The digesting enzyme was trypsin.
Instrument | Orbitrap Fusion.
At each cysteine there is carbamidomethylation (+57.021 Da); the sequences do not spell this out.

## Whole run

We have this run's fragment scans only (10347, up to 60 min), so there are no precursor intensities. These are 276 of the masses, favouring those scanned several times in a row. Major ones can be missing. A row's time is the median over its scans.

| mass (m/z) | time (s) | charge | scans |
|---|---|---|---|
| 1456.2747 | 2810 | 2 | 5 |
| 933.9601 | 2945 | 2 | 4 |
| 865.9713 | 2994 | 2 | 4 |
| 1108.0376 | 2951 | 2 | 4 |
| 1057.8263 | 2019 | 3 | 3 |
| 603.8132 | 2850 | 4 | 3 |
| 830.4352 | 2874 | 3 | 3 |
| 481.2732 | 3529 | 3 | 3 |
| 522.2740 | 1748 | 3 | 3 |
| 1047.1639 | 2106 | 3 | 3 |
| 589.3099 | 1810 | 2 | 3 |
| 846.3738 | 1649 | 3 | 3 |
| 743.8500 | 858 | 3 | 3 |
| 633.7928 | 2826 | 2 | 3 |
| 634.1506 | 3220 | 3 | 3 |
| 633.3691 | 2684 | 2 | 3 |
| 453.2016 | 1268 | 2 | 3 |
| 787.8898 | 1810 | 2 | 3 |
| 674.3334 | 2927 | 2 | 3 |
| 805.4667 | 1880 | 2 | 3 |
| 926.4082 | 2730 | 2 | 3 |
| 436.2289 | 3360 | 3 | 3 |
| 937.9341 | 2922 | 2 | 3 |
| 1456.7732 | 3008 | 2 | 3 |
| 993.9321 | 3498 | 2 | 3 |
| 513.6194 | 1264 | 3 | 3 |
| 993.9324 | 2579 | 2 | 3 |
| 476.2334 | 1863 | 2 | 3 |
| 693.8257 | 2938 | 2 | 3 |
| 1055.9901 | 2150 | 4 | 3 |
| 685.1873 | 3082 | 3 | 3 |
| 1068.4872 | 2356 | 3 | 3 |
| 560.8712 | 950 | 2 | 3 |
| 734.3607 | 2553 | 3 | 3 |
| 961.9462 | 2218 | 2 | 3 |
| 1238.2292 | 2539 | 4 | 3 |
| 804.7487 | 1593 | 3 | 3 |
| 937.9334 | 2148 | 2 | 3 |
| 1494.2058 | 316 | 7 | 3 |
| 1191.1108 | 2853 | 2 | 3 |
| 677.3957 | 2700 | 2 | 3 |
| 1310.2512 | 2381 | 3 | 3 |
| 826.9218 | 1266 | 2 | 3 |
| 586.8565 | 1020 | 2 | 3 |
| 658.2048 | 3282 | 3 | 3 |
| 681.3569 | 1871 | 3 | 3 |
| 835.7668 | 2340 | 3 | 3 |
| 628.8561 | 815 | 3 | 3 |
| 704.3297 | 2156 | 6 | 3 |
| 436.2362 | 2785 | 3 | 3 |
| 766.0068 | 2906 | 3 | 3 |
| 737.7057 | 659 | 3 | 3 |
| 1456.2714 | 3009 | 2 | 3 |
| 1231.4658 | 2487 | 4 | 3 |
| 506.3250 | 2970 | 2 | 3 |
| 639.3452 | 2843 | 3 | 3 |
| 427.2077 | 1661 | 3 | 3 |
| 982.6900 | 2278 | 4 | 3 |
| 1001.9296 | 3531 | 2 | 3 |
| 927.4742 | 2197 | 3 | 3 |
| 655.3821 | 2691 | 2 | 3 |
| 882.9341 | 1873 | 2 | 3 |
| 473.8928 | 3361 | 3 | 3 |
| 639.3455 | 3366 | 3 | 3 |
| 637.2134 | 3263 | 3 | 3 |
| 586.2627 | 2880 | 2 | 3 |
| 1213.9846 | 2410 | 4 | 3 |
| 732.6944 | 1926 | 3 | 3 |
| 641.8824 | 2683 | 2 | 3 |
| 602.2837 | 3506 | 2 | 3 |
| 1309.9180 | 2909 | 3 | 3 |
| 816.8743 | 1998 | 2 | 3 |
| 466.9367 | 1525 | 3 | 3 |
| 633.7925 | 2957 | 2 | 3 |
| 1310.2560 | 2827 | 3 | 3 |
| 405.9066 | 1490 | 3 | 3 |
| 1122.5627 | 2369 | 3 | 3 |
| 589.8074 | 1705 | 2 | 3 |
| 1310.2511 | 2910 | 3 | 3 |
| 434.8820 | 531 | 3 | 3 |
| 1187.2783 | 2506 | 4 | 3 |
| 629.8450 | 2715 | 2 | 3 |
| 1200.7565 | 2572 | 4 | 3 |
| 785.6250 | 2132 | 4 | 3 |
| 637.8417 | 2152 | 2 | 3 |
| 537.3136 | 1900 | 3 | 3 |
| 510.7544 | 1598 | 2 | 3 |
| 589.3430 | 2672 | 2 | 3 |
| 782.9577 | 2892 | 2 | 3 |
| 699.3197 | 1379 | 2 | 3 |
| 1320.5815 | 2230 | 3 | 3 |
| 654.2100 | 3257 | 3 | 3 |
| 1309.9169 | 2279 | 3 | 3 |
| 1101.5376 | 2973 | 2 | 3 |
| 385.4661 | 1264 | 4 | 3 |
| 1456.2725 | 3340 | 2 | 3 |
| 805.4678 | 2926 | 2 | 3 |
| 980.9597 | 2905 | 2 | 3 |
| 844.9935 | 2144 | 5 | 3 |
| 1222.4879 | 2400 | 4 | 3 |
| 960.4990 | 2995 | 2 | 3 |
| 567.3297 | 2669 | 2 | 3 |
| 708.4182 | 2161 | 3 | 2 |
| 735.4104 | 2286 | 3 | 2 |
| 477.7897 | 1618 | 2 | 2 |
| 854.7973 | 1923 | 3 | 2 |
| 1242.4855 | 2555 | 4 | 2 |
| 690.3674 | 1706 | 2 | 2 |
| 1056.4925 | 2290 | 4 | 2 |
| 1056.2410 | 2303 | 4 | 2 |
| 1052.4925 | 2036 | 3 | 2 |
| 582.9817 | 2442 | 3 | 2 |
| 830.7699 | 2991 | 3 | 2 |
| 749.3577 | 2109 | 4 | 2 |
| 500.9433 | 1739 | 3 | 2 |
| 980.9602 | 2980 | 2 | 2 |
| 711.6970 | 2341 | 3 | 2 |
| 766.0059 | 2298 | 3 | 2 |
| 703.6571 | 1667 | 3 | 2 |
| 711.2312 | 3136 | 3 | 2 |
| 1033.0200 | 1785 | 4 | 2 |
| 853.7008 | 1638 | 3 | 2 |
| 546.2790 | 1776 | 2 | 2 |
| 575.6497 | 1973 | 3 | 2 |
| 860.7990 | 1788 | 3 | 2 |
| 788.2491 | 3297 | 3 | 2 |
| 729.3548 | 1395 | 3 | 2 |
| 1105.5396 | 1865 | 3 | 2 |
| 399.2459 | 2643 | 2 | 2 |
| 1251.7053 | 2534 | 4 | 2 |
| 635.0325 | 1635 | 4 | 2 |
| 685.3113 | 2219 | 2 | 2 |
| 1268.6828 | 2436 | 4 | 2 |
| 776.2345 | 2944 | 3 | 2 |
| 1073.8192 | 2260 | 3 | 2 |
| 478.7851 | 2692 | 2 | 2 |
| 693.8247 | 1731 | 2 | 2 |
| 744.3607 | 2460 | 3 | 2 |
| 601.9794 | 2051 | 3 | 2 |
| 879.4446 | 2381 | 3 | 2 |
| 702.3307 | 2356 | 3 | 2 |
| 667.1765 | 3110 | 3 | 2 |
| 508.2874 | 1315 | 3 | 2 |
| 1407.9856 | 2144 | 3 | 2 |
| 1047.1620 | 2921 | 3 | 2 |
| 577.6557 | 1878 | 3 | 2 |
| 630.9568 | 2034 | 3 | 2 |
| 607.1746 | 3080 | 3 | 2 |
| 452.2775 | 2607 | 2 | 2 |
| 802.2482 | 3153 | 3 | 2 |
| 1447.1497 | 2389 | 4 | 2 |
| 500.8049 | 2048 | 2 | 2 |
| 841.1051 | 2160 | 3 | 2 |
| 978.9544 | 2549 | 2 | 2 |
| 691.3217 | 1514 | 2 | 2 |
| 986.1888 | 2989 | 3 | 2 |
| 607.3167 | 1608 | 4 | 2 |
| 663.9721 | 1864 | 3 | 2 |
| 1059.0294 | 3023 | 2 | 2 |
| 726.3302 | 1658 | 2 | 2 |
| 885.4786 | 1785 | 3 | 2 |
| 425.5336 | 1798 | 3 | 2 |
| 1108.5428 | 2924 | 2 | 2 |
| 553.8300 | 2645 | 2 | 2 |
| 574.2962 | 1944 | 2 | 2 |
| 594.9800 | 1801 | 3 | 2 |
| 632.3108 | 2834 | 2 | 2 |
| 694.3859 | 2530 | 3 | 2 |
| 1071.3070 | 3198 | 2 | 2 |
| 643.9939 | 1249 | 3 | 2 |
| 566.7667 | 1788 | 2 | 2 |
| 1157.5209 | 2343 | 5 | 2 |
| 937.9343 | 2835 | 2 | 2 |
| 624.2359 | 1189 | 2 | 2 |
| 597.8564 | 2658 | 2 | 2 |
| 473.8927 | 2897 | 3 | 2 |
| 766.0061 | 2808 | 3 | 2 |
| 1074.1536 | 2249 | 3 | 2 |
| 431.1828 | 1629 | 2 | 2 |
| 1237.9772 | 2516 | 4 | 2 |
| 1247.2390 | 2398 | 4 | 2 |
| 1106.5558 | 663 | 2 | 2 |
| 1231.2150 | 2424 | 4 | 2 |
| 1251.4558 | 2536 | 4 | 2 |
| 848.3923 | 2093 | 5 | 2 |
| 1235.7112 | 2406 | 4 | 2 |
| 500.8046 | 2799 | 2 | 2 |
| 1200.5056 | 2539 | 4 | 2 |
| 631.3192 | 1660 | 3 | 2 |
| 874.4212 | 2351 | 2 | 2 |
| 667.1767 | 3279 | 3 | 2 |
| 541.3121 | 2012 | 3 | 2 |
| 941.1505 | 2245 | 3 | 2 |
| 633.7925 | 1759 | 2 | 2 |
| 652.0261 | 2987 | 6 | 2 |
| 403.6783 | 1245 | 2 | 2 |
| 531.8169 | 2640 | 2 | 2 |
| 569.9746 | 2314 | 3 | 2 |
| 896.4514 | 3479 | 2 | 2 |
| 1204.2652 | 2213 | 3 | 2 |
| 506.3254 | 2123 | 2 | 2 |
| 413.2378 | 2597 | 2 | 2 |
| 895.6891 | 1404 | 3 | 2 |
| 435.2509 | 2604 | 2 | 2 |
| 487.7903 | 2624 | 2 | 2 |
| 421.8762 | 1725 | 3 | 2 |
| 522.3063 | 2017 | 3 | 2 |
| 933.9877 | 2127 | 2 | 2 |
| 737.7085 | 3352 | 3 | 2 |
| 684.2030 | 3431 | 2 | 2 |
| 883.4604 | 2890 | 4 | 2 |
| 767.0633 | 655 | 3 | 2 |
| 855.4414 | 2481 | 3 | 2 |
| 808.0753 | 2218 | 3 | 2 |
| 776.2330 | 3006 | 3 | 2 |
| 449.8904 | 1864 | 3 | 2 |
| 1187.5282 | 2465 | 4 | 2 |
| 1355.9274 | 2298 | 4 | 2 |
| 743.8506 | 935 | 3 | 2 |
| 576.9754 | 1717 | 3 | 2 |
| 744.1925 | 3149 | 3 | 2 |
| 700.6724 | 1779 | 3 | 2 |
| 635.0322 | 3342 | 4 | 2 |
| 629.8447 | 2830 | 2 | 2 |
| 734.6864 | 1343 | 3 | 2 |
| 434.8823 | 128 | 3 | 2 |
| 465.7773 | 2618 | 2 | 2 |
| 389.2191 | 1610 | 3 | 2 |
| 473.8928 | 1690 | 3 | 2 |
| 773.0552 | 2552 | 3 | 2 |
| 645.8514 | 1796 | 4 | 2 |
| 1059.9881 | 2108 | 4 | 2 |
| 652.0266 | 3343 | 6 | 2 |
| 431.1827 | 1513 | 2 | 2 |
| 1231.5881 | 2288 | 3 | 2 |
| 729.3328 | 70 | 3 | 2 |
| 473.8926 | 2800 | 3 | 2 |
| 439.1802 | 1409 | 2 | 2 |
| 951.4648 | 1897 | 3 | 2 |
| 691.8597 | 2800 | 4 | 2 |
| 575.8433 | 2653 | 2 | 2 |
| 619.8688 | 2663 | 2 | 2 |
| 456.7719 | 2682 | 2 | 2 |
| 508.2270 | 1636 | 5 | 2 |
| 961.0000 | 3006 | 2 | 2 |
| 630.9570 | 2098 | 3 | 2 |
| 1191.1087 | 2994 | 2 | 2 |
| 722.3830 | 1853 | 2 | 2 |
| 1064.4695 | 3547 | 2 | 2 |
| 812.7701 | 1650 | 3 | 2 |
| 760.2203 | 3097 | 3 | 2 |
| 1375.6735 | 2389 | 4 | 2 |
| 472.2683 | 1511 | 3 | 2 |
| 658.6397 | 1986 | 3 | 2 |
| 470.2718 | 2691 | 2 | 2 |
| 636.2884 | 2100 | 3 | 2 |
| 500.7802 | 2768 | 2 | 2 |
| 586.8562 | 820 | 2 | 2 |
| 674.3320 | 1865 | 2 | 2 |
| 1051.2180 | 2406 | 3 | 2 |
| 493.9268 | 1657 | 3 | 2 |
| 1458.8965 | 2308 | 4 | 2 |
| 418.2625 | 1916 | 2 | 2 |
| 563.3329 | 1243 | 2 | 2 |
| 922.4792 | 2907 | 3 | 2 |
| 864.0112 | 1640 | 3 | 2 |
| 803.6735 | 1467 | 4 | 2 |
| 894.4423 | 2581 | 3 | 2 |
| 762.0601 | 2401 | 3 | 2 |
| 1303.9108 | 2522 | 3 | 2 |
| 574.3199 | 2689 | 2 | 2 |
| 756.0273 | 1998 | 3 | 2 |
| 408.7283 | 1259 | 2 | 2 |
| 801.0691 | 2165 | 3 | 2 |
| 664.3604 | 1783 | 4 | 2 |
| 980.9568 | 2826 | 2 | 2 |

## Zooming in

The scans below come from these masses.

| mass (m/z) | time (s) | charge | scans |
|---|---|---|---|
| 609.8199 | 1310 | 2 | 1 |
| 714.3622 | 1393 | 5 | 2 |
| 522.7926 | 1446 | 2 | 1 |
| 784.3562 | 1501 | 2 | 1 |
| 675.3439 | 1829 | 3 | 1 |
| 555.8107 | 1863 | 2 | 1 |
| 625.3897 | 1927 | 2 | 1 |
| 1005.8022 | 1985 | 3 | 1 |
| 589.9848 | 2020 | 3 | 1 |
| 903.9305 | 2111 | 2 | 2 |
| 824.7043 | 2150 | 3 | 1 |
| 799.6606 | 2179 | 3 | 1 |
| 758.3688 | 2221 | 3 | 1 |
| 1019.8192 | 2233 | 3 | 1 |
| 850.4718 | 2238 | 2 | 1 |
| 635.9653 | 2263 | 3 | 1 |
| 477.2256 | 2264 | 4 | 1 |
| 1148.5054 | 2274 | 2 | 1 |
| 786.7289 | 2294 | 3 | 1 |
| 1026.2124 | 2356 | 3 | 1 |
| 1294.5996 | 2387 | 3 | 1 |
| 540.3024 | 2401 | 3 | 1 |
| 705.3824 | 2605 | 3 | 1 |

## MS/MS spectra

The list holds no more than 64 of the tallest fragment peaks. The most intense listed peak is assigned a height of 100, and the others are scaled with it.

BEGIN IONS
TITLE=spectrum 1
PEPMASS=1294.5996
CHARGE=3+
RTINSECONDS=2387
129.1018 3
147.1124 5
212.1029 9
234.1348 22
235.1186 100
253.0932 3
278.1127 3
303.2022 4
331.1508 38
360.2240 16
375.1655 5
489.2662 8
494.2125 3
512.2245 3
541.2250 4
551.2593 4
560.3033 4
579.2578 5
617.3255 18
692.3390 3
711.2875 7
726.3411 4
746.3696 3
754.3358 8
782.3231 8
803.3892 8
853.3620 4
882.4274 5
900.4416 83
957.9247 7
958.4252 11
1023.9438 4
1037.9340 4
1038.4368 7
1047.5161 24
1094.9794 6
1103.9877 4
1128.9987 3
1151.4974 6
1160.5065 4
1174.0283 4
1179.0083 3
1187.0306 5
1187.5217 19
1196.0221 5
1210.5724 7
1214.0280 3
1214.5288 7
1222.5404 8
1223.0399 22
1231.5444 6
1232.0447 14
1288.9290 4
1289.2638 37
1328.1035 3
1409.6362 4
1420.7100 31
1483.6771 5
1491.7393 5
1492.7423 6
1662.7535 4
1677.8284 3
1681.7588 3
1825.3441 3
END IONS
Match: HPNYGFITYETSQAAHDCLNAAPLYFPGEGAEGGVK, highly likely, 90%
Annotated peaks:
mz,ion
147.11,y1
303.20,y3
360.22,y4
489.27,y5
560.30,y6
617.33,y7
746.37,y8
803.39,y9
900.44,y10
1047.52,y11
1210.57,y12
1420.71,y14
1491.74,y15
235.12,b2
512.22,b4
1222.54,b10
1160.51,b20++
1196.02,b21++
1231.54,b22++
129.10,y1-H2O
882.43,y10-H2O
331.15,b3-H2O
494.21,b4-H2O
1662.75,b15-H2O
957.92,b17-H2O++
1037.93,b18-H2O++
1038.44,b18-NH3++
1094.98,b19-NH3++
1151.50,b20-H2O++
1187.03,b21-H2O++
1187.52,b21-NH3++
1223.04,b22-NH3++
1328.10,b24-NH3++
1409.64,b25-NH3++
1288.93,parent-NH3+++
212.10,int(PN)
253.09,int(HD)
278.11,int(NY)
375.17,int(PNY)
541.23,int(PGEGAE)
579.26,int(PNYGF)
692.34,int(PNYGFI)
958.43,b17-H2O++ isotope
1232.04,b22++ isotope
1492.74,y15 isotope

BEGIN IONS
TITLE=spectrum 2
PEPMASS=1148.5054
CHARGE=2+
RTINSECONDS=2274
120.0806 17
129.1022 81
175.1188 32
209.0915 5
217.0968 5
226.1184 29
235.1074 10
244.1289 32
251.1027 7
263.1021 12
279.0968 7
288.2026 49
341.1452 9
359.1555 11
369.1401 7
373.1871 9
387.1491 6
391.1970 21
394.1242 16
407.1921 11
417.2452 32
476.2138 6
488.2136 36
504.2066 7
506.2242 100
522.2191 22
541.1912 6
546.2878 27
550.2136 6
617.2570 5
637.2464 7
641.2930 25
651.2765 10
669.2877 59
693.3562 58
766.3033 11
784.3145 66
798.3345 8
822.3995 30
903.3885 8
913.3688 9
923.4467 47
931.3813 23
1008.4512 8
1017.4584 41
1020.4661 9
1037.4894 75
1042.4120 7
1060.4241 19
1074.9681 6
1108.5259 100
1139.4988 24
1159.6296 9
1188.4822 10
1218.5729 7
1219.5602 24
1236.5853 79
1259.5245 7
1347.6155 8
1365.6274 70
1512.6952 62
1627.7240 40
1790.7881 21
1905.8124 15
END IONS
Match: FDKDYDFEQANTEFEELR, almost certain, 99%
Annotated peaks:
mz,ion
175.12,y1
288.20,y2
417.25,y3
546.29,y4
693.36,y5
822.40,y6
923.45,y7
1037.49,y8
1108.53,y9
1236.59,y10
1365.63,y11
1512.70,y12
1627.72,y13
1790.79,y14
1905.81,y15
1017.46,y16++
1074.97,y17++
263.10,b2
391.20,b3
506.22,b4
669.29,b5
784.31,b6
931.38,b7
1060.42,b8
1188.48,b9
1259.52,b10
1020.47,y8-NH3
1218.57,y10-H2O
1219.56,y10-NH3
1347.62,y11-H2O
1008.45,y16-H2O++
373.19,b3-H2O
488.21,b4-H2O
651.28,b5-H2O
766.30,b6-H2O
913.37,b7-H2O
1042.41,b8-H2O
235.11,a2
641.29,a5
903.39,a7
1139.50,parent-H2O++
244.13,int(DK)
251.10,int(DY-CO)
279.10,int(DY)
359.16,int(DKD)
394.12,int(DYD)
407.19,int(KDY)
476.21,int(FEQA)
522.22,int(DKDY)
541.19,int(DYDF)
120.08,imm F

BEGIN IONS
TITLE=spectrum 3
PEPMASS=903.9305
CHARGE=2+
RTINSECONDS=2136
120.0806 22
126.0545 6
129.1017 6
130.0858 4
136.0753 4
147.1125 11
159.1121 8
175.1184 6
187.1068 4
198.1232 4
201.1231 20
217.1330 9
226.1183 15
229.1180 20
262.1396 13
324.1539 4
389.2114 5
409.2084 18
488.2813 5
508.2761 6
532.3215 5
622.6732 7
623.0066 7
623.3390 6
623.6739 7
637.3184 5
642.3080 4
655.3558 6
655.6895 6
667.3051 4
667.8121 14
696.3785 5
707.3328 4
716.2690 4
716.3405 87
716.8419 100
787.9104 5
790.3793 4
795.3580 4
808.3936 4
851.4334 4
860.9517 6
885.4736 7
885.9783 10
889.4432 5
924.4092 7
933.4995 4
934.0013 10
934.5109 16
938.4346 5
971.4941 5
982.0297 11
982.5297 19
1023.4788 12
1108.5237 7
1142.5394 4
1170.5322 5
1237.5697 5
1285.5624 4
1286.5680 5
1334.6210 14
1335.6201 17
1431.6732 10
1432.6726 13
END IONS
Match: EVFPPETNQQEVFDK, almost certain, 99%
Annotated peaks:
mz,ion
147.11,y1
262.14,y2
409.21,y3
508.28,y4
637.32,y5
1108.52,y9
1237.57,y10
1334.62,y11
667.81,y11++
1431.67,y12
716.34,y12++
229.12,b2
1170.53,b10
129.10,y1-H2O
130.09,y1-NH3
707.33,y12-H2O++
201.12,a2
1142.54,a10
324.15,int(PPE)
667.31,int(PPETNQ)
120.08,imm F
716.84,y12++ isotope
1335.62,y11 isotope
1432.67,y12 isotope

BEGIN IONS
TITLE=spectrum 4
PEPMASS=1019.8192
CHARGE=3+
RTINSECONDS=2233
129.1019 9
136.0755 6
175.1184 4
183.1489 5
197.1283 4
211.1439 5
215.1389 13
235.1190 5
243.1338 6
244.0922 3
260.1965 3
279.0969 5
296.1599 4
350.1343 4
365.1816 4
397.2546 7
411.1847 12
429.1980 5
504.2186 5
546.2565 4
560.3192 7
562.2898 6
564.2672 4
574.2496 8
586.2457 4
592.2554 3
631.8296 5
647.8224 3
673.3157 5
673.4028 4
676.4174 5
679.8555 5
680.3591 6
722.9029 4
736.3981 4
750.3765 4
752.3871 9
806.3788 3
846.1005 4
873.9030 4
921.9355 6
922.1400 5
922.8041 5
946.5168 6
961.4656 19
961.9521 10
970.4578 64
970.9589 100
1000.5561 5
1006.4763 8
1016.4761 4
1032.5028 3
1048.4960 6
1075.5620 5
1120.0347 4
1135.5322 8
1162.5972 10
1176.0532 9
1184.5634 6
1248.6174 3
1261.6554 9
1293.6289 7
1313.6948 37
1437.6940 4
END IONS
Match: ELADYVQDLAPPGHDTSLSSPNSTGTTQR, highly likely, 90%
Annotated peaks:
mz,ion
175.12,y1
562.29,y5
750.38,y7
961.47,y9
1048.50,y10
1135.53,y11
1248.62,y12
921.94,y18++
970.46,y19++
1120.03,y22++
243.13,b2
429.20,b4
592.26,b5
961.95,b18++
296.16,b3-H2O
411.18,b4-H2O
574.25,b5-H2O
673.32,b6-H2O
215.14,a2
564.27,a5
350.13,int(ADY)
504.22,int(PPGHD)
136.08,imm Y
970.96,y19++ isotope

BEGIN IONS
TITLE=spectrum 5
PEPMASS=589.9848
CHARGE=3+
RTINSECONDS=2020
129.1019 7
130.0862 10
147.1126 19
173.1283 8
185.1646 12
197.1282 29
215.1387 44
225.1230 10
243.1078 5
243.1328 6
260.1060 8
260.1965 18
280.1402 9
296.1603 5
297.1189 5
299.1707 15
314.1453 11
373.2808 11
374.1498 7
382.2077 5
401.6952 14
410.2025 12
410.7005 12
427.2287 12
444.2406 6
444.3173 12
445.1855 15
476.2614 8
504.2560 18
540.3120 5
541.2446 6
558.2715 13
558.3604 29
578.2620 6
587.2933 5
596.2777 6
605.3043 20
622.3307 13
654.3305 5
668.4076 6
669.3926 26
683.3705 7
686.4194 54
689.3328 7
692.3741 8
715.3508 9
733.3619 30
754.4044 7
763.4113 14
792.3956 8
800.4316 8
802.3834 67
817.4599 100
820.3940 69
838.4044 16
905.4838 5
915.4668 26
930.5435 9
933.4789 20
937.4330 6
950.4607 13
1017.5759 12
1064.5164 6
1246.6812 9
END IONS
Match: ELAAHTQSIMQNALIK, almost certain, 99%
Annotated peaks:
mz,ion
147.11,y1
260.20,y2
373.28,y3
444.32,y4
558.36,y5
686.42,y6
817.46,y7
930.54,y8
1017.58,y9
1246.68,y11
692.37,y12++
763.41,y14++
243.13,b2
838.40,b8
129.10,y1-H2O
130.09,y1-NH3
669.39,y6-NH3
800.43,y7-NH3
683.37,y12-H2O++
754.40,y14-H2O++
225.12,b2-H2O
296.16,b3-H2O
504.26,b5-H2O
605.30,b6-H2O
733.36,b7-H2O
820.39,b8-H2O
410.70,b8-H2O++
933.48,b9-H2O
1064.52,b10-H2O
689.33,b13-H2O++
215.14,a2
243.11,int(QN)
260.11,int(MQ)
280.14,int(AAH)
299.17,int(NAL)
314.15,int(QNA)
374.15,int(MQN)
427.23,int(QNAL)
445.19,int(MQNA)

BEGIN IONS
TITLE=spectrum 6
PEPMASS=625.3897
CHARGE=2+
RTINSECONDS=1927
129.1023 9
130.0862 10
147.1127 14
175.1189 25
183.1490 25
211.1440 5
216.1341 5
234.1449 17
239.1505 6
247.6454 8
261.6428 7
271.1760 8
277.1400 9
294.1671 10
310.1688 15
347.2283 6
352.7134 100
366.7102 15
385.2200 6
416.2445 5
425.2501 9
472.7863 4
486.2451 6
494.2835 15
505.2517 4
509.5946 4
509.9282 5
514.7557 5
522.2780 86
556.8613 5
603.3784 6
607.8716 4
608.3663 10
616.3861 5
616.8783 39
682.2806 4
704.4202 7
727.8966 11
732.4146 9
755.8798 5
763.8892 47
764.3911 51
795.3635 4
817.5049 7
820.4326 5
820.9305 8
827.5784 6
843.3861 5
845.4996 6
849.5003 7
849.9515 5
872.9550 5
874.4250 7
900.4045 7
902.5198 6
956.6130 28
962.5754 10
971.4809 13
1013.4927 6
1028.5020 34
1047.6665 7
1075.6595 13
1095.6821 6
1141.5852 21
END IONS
Match: HREVLLTILR, almost certain, 99%
Annotated peaks:
mz,ion
175.12,y1
827.58,y7
956.61,y8
556.86,y9++
294.17,b2
522.28,b4
849.50,b7
425.25,b7++
962.58,b8
1075.66,b9
271.18,y2-NH3
1095.68,y9-NH3
277.14,b2-NH3
505.25,b4-NH3
416.24,b7-H2O++
472.79,b8-H2O++
494.28,a4
1047.67,a9
616.39,parent-H2O++
616.88,parent-NH3++
385.22,int(REV)

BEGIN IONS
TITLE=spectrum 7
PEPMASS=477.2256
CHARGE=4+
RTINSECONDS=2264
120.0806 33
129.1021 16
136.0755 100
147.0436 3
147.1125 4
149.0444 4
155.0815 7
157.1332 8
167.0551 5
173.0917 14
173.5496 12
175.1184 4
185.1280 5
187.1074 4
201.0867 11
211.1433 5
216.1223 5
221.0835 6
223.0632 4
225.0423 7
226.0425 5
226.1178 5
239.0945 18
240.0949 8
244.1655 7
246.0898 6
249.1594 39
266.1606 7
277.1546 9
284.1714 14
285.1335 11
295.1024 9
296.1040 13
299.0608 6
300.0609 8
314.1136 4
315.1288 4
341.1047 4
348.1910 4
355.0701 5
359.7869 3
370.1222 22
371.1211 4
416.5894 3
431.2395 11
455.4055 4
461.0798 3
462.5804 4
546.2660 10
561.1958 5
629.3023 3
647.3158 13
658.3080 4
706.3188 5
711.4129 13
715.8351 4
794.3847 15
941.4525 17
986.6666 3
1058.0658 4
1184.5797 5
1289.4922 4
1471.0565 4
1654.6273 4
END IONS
Match: YLAENMDKFFTDFHK, almost certain, 99%
Annotated peaks:
mz,ion
147.11,y1
284.17,y2
431.24,y3
216.12,y3++
546.27,y4
647.32,y5
794.38,y6
941.45,y7
1184.58,y9
658.31,y10++
277.15,b2
348.19,b3
129.10,y1-H2O
266.16,y2-H2O
629.30,y5-H2O
706.32,y11-H2O++
249.16,a2
157.13,int(LA-CO)
173.09,int(AE-CO)
185.13,int(LA)
201.09,int(AE)
246.09,int(NM)
285.13,int(FH)
315.13,int(AEN)
120.08,imm F
136.08,imm Y

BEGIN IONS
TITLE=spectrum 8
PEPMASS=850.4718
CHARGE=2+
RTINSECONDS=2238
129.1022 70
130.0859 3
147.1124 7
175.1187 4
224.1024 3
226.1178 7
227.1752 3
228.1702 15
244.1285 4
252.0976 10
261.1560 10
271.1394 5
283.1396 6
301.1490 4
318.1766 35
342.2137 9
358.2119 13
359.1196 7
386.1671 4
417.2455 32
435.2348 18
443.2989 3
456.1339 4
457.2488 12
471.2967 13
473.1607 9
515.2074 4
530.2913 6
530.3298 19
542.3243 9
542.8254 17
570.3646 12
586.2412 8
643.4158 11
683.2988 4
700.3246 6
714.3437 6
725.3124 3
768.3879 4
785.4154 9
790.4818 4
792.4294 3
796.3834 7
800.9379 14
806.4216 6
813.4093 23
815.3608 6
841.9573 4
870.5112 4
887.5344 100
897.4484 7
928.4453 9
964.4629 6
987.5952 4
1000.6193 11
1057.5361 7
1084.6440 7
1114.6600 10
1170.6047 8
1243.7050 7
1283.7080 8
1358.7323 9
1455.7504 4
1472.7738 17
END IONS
Match: VKNDENIPFLLVGNK, almost certain, 99%
Annotated peaks:
mz,ion
147.11,y1
261.16,y2
318.18,y3
417.25,y4
530.33,y5
643.42,y6
790.48,y7
887.53,y8
1000.62,y9
1114.66,y10
1243.71,y11
1358.73,y12
1472.77,y13
800.94,y14++
228.17,b2
342.21,b3
700.32,b6
813.41,b7
1057.54,b9
1170.60,b10
1283.71,b11
129.10,y1-H2O
130.09,y1-NH3
244.13,y2-NH3
301.15,y3-NH3
870.51,y8-NH3
1455.75,y13-NH3
792.43,y14-NH3++
683.30,b6-NH3
796.38,b7-NH3
785.42,a7
841.96,parent-NH3++
227.18,int(LL)
271.14,int(VGN)
358.21,int(IPF)
359.12,int(NDE)
471.30,int(IPFL)
473.16,int(NDEN)
570.36,int(PFLLV)

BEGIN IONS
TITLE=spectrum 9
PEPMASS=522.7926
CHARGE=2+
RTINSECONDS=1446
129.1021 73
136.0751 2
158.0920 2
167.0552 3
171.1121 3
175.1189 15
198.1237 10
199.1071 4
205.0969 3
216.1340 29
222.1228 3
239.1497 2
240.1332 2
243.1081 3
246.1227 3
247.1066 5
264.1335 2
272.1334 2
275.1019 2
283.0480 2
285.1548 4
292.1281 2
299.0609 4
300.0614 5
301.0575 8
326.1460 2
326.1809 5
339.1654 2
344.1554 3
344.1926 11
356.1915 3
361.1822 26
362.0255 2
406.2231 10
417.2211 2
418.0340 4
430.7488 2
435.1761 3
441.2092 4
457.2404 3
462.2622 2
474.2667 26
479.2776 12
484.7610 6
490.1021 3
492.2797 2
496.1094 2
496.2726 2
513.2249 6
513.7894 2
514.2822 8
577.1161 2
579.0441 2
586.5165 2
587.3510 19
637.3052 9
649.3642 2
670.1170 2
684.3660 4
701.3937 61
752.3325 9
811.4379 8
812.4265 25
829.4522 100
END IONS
Match: SKQNLIGER, almost certain, 99%
Annotated peaks:
mz,ion
175.12,y1
361.18,y3
474.27,y4
587.35,y5
701.39,y6
829.45,y7
479.28,y8++
216.13,b2
344.19,b3
158.09,y1-NH3
344.16,y3-NH3
457.24,y4-NH3
684.37,y6-NH3
811.44,y7-H2O
812.43,y7-NH3
406.22,y7-H2O++
198.12,b2-H2O
199.11,b2-NH3
326.18,b3-H2O
441.21,b4-NH3
513.79,parent-H2O++
514.28,parent-NH3++
171.11,int(IG)
243.11,int(QN)
356.19,int(QNL)

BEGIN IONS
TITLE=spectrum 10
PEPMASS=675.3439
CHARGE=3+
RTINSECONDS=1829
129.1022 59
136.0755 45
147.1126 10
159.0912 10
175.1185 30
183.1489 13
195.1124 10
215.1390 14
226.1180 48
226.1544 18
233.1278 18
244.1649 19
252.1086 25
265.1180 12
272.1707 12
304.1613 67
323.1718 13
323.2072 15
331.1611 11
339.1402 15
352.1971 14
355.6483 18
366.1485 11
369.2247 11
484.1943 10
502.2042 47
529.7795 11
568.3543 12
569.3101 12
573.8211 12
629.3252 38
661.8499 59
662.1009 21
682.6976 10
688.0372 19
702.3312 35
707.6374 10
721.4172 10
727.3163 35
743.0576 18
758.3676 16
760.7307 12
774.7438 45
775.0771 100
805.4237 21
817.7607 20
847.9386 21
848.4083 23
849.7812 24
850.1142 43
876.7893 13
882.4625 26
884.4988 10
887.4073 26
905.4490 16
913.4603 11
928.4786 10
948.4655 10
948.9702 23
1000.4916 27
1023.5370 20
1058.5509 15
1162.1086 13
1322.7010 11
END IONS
Match: KSDLEEPPKLEEPLDER, almost certain, 99%
Annotated peaks:
mz,ion
175.12,y1
304.16,y2
629.33,y5
758.37,y6
887.41,y7
1000.49,y8
1322.70,y11
661.85,y11++
948.47,y16++
331.16,b3
702.33,b6
569.31,b10++
323.21,int(PPK)

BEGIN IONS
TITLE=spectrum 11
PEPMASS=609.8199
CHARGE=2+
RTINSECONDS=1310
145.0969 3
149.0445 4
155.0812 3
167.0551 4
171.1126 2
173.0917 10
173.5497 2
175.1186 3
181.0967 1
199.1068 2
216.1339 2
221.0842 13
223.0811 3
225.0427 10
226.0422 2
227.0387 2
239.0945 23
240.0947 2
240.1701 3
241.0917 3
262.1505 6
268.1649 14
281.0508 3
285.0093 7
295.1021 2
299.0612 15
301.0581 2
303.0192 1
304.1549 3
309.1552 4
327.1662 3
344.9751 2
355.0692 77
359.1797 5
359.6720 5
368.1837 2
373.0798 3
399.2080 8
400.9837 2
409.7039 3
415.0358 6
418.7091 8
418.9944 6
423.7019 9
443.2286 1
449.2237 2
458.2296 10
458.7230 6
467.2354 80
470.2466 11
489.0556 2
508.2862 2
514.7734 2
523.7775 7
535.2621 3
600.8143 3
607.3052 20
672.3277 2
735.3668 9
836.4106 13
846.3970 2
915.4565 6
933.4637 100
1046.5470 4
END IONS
Match: ATIPTQHAHSR, almost certain, 99%
Annotated peaks:
mz,ion
175.12,y1
262.15,y2
399.21,y3
470.25,y4
607.31,y5
304.15,y5++
735.37,y6
368.18,y6++
836.41,y7
418.71,y7++
933.46,y8
467.24,y8++
1046.55,y9
523.78,y9++
173.09,b2
359.18,y6-H2O++
359.67,y6-NH3++
409.70,y7-H2O++
915.46,y8-H2O
458.23,y8-H2O++
458.72,y8-NH3++
514.77,y9-H2O++
155.08,b2-H2O
268.16,b3-H2O
145.10,a2
600.81,parent-H2O++
171.11,int(PT-CO)
181.10,int(PT-H2O)
199.11,int(PT)
309.16,int(PTQ-H2O)
327.17,int(PTQ)
535.26,int(PTQHA)

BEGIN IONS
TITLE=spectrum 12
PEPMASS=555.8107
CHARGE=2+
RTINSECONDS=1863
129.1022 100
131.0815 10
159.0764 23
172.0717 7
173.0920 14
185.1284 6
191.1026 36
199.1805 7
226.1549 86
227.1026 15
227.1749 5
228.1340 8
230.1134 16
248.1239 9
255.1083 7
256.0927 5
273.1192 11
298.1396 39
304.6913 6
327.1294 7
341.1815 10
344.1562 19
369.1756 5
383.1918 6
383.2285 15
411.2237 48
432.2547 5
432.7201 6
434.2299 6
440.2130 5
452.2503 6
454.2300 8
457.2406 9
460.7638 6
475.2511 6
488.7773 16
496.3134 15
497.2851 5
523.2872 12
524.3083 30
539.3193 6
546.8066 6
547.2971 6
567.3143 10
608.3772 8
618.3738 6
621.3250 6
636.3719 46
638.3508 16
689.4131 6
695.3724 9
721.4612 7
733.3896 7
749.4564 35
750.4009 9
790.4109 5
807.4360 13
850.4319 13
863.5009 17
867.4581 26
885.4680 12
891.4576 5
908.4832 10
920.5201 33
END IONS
Match: KPDAVLENPK, more likely than not, 75%
Annotated peaks:
mz,ion
885.47,y8
226.15,b2
341.18,b3
867.46,b8
434.23,b8++
129.10,y1-H2O
850.43,b8-NH3
546.81,parent-H2O++
547.30,parent-NH3++

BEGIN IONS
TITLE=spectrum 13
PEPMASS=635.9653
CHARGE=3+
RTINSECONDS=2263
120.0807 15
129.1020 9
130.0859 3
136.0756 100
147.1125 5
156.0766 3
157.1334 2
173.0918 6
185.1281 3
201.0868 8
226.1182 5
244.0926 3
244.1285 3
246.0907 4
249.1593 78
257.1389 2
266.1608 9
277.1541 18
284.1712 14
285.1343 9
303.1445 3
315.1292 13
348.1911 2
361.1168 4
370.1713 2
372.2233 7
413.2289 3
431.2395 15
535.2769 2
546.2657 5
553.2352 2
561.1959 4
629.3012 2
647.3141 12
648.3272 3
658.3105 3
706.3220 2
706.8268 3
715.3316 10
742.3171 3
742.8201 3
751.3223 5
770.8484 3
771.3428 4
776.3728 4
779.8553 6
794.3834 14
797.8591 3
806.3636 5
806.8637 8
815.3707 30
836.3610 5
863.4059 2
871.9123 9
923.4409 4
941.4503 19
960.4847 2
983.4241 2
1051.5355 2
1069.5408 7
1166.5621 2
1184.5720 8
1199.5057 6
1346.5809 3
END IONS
Same neutral mass as scan 7, in a different charge state and at about the same time. Recurring here: that scan's y2, y3, y4, y5, y6, y7, y9 and y10++.
Match: YLAENMDKFFTDFHK, almost certain, 99%
Annotated peaks:
mz,ion
147.11,y1
284.17,y2
431.24,y3
546.27,y4
647.31,y5
794.38,y6
941.45,y7
1069.54,y8
535.28,y8++
1184.57,y9
658.31,y10++
715.33,y11++
779.86,y12++
815.37,y13++
871.91,y14++
277.15,b2
348.19,b3
129.10,y1-H2O
130.09,y1-NH3
266.16,y2-H2O
413.23,y3-H2O
629.30,y5-H2O
776.37,y6-H2O
923.44,y7-H2O
1051.54,y8-H2O
1166.56,y9-H2O
706.32,y11-H2O++
770.85,y12-H2O++
771.34,y12-NH3++
806.36,y13-H2O++
806.86,y13-NH3++
863.41,y14-NH3++
249.16,a2
157.13,int(LA-CO)
173.09,int(AE-CO)
185.13,int(LA)
201.09,int(AE)
244.09,int(EN)
244.13,int(DK)
246.09,int(NM)
257.14,int(FH-CO)
285.13,int(FH)
315.13,int(AEN)
361.12,int(NMD)
120.08,imm F
136.08,imm Y
706.83,y11-H2O++ isotope

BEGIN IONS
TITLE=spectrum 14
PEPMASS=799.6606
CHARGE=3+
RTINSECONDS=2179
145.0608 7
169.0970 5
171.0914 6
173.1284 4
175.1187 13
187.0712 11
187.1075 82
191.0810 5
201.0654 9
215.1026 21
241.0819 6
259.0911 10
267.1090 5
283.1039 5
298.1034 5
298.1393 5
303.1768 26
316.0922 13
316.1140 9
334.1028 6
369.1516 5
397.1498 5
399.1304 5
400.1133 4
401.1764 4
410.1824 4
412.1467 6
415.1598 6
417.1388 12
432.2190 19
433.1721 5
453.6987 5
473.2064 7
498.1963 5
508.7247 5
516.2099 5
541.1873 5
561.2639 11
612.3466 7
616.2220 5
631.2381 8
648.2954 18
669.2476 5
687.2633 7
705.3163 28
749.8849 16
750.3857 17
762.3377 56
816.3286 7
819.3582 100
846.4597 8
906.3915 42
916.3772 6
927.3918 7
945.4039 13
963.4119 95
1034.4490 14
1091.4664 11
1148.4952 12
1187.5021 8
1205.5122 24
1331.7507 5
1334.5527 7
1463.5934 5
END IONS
Match: DVW[Dioxidation]DTVGEEEGGGAGSGGGSEEGAR, more likely than not, 80%
Annotated peaks:
mz,ion
175.12,y1
303.18,y3
432.22,y4
561.26,y5
648.30,y6
705.32,y7
762.34,y8
819.36,y9
410.18,y9++
906.39,y10
453.70,y10++
963.41,y11
1034.45,y12
1091.47,y13
1148.50,y14
1205.51,y15
1334.55,y16
1463.59,y17
215.10,b2
433.17,b3
401.18,y9-H2O++
945.40,y11-H2O
473.21,y11-H2O++
508.72,y12-H2O++
1187.50,y15-H2O
816.33,y19-H2O++
415.16,b3-H2O
631.24,b5-H2O
187.11,a2
145.06,int(GS)
187.07,int(GE)
241.08,int(EE-H2O)
259.09,int(EE)
298.10,int(GEE-H2O)
316.11,int(GEE)
334.10,int(W[Dioxidation]D)

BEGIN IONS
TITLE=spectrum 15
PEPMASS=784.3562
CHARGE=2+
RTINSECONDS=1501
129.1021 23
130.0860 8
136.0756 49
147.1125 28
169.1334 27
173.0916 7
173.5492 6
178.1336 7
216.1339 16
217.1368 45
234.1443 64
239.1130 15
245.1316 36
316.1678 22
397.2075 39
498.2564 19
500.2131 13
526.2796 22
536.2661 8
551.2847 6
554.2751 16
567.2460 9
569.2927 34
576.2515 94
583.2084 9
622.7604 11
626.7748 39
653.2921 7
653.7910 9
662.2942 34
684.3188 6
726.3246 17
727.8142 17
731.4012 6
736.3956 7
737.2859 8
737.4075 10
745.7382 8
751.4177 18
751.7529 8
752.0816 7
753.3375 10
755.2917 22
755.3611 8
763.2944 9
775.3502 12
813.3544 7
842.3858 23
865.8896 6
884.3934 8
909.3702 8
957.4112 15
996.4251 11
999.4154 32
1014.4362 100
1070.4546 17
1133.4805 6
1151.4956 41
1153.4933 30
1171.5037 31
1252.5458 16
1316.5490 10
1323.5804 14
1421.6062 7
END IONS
Match: LMATHGDSADATYSK, almost certain, 99%
Annotated peaks:
mz,ion
147.11,y1
234.14,y2
397.21,y3
498.26,y4
569.29,y5
684.32,y6
755.36,y7
842.39,y8
957.41,y9
1014.44,y10
1151.50,y11
576.25,y11++
1252.55,y12
626.77,y12++
1323.58,y13
662.29,y13++
727.81,y14++
245.13,b2
316.17,b3
554.28,b5
726.32,b7
813.35,b8
884.39,b9
999.42,b10
500.21,b10++
1070.45,b11
1171.50,b12
1421.61,b14
129.10,y1-H2O
130.09,y1-NH3
216.13,y2-H2O
551.28,y5-H2O
996.43,y10-H2O
1133.48,y11-H2O
567.25,y11-H2O++
653.29,y13-H2O++
536.27,b5-H2O
1153.49,b12-H2O
1316.55,b13-H2O
217.14,a2
526.28,a5
775.35,parent-H2O++
173.09,int(AT)
239.11,int(TH)
136.08,imm Y
653.79,y13-H2O++ isotope

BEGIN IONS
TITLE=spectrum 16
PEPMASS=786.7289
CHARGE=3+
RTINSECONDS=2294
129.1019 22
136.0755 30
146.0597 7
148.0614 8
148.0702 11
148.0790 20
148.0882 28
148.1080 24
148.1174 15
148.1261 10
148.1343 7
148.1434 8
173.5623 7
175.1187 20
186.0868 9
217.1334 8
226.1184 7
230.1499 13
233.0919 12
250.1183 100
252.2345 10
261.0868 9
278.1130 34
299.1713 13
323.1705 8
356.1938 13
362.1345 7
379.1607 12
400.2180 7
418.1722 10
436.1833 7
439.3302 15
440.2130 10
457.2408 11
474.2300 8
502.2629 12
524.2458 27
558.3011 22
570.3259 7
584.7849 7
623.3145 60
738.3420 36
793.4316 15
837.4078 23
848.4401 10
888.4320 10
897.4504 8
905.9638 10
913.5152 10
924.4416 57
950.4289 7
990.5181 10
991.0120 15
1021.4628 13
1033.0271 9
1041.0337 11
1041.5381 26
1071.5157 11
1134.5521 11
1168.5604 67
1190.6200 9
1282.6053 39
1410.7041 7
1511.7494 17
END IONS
Match: NYTGINAITKNPFSVDVGYER, almost certain, 99%
Annotated peaks:
mz,ion
175.12,y1
524.25,y4
623.31,y5
738.34,y6
837.41,y7
924.44,y8
1071.52,y9
1168.56,y10
584.78,y10++
1282.61,y11
1410.70,y12
1511.75,y13
848.44,y15++
990.52,y18++
1041.03,y19++
278.11,b2
379.16,b3
436.18,b4
1190.62,b11
261.09,b2-NH3
362.13,b3-NH3
418.17,b4-H2O
250.12,a2
186.09,int(NA)
230.15,int(TK)
299.17,int(INA)
356.19,int(GINA)
400.22,int(NAIT)
136.08,imm Y
991.01,y18++ isotope
1041.54,y19++ isotope

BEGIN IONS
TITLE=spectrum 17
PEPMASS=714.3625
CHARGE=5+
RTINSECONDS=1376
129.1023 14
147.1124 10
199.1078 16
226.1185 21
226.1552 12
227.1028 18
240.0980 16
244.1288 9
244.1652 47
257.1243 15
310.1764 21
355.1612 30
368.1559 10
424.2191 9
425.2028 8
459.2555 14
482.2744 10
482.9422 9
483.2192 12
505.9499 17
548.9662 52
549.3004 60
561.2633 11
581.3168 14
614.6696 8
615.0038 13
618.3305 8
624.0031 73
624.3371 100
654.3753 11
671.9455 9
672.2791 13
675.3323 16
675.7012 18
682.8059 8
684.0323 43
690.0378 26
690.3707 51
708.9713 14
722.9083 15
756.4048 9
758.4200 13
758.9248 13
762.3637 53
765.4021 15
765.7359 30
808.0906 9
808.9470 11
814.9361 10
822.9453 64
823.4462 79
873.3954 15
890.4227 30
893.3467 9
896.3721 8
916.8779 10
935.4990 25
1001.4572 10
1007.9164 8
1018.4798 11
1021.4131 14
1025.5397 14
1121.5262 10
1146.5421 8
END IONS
Match: RAPPRPHKAPAQHAEPQPTPEQQQQSSESQPK, almost certain, 99%
Annotated peaks:
mz,ion
147.11,y1
244.17,y2
459.26,y4
675.33,y6
762.36,y7
890.42,y8
1018.48,y9
1146.54,y10
654.38,b12++
722.91,b13++
482.27,b13+++
758.42,b14++
505.95,b14+++
822.95,b15++
548.97,b15+++
581.32,b16+++
935.50,b17++
624.00,b17+++
690.04,b19+++
765.40,b21+++
808.09,b22+++
129.10,y1-H2O
226.16,y2-H2O
873.40,y8-NH3
1001.46,y9-NH3
1025.54,b19-H2O++
199.11,int(PT)
226.12,int(PQ)
227.10,int(EP)
257.12,int(QQ)
355.16,int(EPQ)
424.22,int(PQPT)
425.20,int(PTPE)
483.22,int(PEQQ)
549.30,b15+++ isotope
624.34,b17+++ isotope
690.37,b19+++ isotope
758.92,b14++ isotope
765.74,b21+++ isotope
823.45,b15++ isotope

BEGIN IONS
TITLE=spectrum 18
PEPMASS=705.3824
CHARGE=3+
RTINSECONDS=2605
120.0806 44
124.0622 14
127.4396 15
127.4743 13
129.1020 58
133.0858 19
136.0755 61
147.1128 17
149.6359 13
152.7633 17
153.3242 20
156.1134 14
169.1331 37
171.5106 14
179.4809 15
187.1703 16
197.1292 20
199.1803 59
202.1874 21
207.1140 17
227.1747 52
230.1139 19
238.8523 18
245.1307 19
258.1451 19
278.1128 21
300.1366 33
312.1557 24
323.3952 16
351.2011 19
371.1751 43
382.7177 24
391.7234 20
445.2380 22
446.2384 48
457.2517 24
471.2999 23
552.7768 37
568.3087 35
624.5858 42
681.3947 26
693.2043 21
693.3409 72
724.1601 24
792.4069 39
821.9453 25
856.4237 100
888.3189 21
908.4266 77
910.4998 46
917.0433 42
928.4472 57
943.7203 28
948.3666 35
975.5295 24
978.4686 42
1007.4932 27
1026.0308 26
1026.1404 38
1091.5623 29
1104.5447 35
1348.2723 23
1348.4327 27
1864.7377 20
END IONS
Match: [Acetyl]-SKPNVLTQILDAVTETNTK, highly likely, 95%
Annotated peaks:
mz,ion
147.11,y1
693.34,y6
792.41,y7
978.47,y9
1091.56,y10
258.15,b2
568.31,b5
681.39,b6
391.72,b7++
910.50,b8
129.10,y1-H2O
445.24,y4-H2O
382.72,b7-H2O++

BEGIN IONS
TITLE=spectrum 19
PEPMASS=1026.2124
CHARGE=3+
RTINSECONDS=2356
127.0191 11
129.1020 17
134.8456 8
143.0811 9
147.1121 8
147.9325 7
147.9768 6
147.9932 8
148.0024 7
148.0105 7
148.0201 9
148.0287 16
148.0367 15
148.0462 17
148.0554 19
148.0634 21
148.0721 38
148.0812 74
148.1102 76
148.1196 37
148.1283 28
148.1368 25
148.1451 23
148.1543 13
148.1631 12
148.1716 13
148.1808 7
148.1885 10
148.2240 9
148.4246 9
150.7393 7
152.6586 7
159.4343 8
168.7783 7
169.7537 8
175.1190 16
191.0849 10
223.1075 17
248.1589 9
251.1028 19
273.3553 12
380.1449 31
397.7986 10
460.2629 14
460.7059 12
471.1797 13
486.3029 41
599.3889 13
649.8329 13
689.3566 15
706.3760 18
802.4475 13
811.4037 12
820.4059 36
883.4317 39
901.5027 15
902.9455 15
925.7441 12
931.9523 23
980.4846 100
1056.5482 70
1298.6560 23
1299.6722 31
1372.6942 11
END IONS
Match: no reliable match

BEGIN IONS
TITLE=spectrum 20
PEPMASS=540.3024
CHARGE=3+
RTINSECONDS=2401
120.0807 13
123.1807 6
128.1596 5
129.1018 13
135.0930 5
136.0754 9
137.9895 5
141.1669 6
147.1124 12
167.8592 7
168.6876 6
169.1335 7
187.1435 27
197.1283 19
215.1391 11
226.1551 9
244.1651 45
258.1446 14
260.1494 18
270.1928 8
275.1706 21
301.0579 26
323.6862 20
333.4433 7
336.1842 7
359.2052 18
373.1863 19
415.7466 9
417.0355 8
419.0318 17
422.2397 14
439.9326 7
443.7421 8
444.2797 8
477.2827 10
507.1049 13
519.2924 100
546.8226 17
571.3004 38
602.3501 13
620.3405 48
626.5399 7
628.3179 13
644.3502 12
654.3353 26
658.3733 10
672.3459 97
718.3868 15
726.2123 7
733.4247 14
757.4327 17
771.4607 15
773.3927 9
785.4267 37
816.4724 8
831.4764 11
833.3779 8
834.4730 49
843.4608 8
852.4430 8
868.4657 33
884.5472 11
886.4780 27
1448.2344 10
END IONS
Match: IRWDTITLTPFQK, almost certain, 99%
Annotated peaks:
mz,ion
147.11,y1
275.17,y2
422.24,y3
519.29,y4
260.15,y4++
620.34,y5
733.42,y6
834.47,y7
270.19,b2
571.30,b4
672.35,b5
785.43,b6
886.48,b7
443.74,b7++
129.10,y1-H2O
258.14,y2-NH3
654.34,b5-H2O
868.47,b7-H2O
644.35,a5
757.43,a6
187.14,int(TI-CO)
197.13,int(TI-H2O)
215.14,int(TI)
373.19,int(PFQ)
120.08,imm F

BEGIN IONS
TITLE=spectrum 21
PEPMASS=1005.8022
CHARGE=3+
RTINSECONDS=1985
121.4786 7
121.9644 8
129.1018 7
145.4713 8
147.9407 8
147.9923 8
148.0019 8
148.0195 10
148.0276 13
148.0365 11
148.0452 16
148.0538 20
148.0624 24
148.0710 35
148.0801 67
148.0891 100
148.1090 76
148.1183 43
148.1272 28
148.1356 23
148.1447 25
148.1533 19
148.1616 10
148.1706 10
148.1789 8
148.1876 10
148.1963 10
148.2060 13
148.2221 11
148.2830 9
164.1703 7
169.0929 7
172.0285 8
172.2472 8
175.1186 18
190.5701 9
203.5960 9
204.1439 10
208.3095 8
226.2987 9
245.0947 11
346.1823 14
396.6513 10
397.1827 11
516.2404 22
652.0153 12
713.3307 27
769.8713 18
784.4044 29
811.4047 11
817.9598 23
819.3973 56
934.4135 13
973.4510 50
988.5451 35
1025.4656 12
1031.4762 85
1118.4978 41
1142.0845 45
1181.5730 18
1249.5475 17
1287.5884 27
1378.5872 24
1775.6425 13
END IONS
Match: VGGTGAAGGRPGNEPM[Oxidation]LVEMSPDGSSLENGR, highly likely, 90%
Annotated peaks:
mz,ion
175.12,y1
346.18,y3
819.40,y8
934.41,y9
1031.48,y10
516.24,y10++
1118.50,y11
1249.55,y12
1378.59,y13
784.40,b10
1181.57,b14
713.33,b16++
769.87,b17++
129.10,a2

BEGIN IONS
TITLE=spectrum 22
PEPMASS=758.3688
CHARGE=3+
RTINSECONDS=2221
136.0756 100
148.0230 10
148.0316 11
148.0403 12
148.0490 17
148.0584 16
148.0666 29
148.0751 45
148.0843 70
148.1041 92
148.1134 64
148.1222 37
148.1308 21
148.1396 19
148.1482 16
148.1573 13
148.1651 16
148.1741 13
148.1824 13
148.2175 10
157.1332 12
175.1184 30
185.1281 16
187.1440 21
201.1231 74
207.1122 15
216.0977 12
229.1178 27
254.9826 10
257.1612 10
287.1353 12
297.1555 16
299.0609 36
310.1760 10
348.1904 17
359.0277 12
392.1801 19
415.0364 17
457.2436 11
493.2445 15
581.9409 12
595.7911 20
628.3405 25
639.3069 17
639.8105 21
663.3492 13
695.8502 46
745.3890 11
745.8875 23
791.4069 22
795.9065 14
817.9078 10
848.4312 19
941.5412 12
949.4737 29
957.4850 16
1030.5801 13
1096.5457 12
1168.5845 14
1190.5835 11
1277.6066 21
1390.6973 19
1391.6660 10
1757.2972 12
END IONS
Match: unassigned

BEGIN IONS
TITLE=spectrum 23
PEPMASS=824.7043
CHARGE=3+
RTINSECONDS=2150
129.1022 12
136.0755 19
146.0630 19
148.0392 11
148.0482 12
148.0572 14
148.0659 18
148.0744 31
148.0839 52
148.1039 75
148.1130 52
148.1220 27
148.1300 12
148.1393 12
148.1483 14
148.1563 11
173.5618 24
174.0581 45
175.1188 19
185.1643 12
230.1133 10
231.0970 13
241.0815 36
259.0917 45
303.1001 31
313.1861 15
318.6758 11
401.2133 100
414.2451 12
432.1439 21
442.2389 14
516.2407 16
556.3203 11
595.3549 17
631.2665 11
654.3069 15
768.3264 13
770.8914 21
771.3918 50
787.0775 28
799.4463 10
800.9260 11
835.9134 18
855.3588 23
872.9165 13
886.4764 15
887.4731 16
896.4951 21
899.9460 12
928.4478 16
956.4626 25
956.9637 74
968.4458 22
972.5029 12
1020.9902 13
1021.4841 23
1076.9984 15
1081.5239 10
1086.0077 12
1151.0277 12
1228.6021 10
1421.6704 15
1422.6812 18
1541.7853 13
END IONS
Match: [Acetyl]-MEEEGGGAEPSKFLLSHDDPER, almost certain, 99%
Annotated peaks:
mz,ion
175.12,y1
401.21,y3
516.24,y4
631.27,y5
768.33,y6
855.36,y7
968.45,y8
1081.52,y9
1228.60,y10
770.89,y13++
956.46,y18++
1020.99,y19++
174.06,b1
303.10,b2
432.14,b3
1077.00,y20-NH3++
146.06,a1
313.19,int(PSK)
1021.48,y19++ isotope

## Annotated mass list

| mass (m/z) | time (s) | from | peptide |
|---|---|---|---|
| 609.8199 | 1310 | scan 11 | ATIPTQHAHSR |
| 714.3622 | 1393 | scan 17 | RAPPRPHKAPAQHAEPQPTPEQQQQSSESQPK |
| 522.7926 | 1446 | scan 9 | SKQNLIGER |
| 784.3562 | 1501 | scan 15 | LMATHGDSADATYSK |
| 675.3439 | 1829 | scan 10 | KSDLEEPPKLEEPLDER |
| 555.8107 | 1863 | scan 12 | KPDAVLENPK (uncertain) |
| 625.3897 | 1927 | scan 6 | HREVLLTILR |
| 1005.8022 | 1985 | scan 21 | VGGTGAAGGRPGNEPM[Oxidation]LVEMSPDGSSLENGR |
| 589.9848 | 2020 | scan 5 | ELAAHTQSIMQNALIK |
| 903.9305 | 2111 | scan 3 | EVFPPETNQQEVFDK |
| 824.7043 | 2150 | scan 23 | [Acetyl]-MEEEGGGAEPSKFLLSHDDPER |
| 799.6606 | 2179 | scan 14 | DVW[Dioxidation]DTVGEEEGGGAGSGGGSEEGAR (uncertain) |
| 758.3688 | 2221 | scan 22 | unassigned |
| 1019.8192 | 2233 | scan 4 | ELADYVQDLAPPGHDTSLSSPNSTGTTQR |
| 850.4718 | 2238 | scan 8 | VKNDENIPFLLVGNK |
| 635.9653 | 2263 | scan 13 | YLAENMDKFFTDFHK |
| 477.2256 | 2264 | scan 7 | YLAENMDKFFTDFHK |
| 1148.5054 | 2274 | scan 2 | FDKDYDFEQANTEFEELR |
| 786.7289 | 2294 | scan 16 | NYTGINAITKNPFSVDVGYER |
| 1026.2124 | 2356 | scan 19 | unassigned |
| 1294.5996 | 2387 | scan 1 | HPNYGFITYETSQAAHDCLNAAPLYFPGEGAEGGVK |
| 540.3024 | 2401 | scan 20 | IRWDTITLTPFQK |
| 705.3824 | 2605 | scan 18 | [Acetyl]-SKPNVLTQILDAVTETNTK |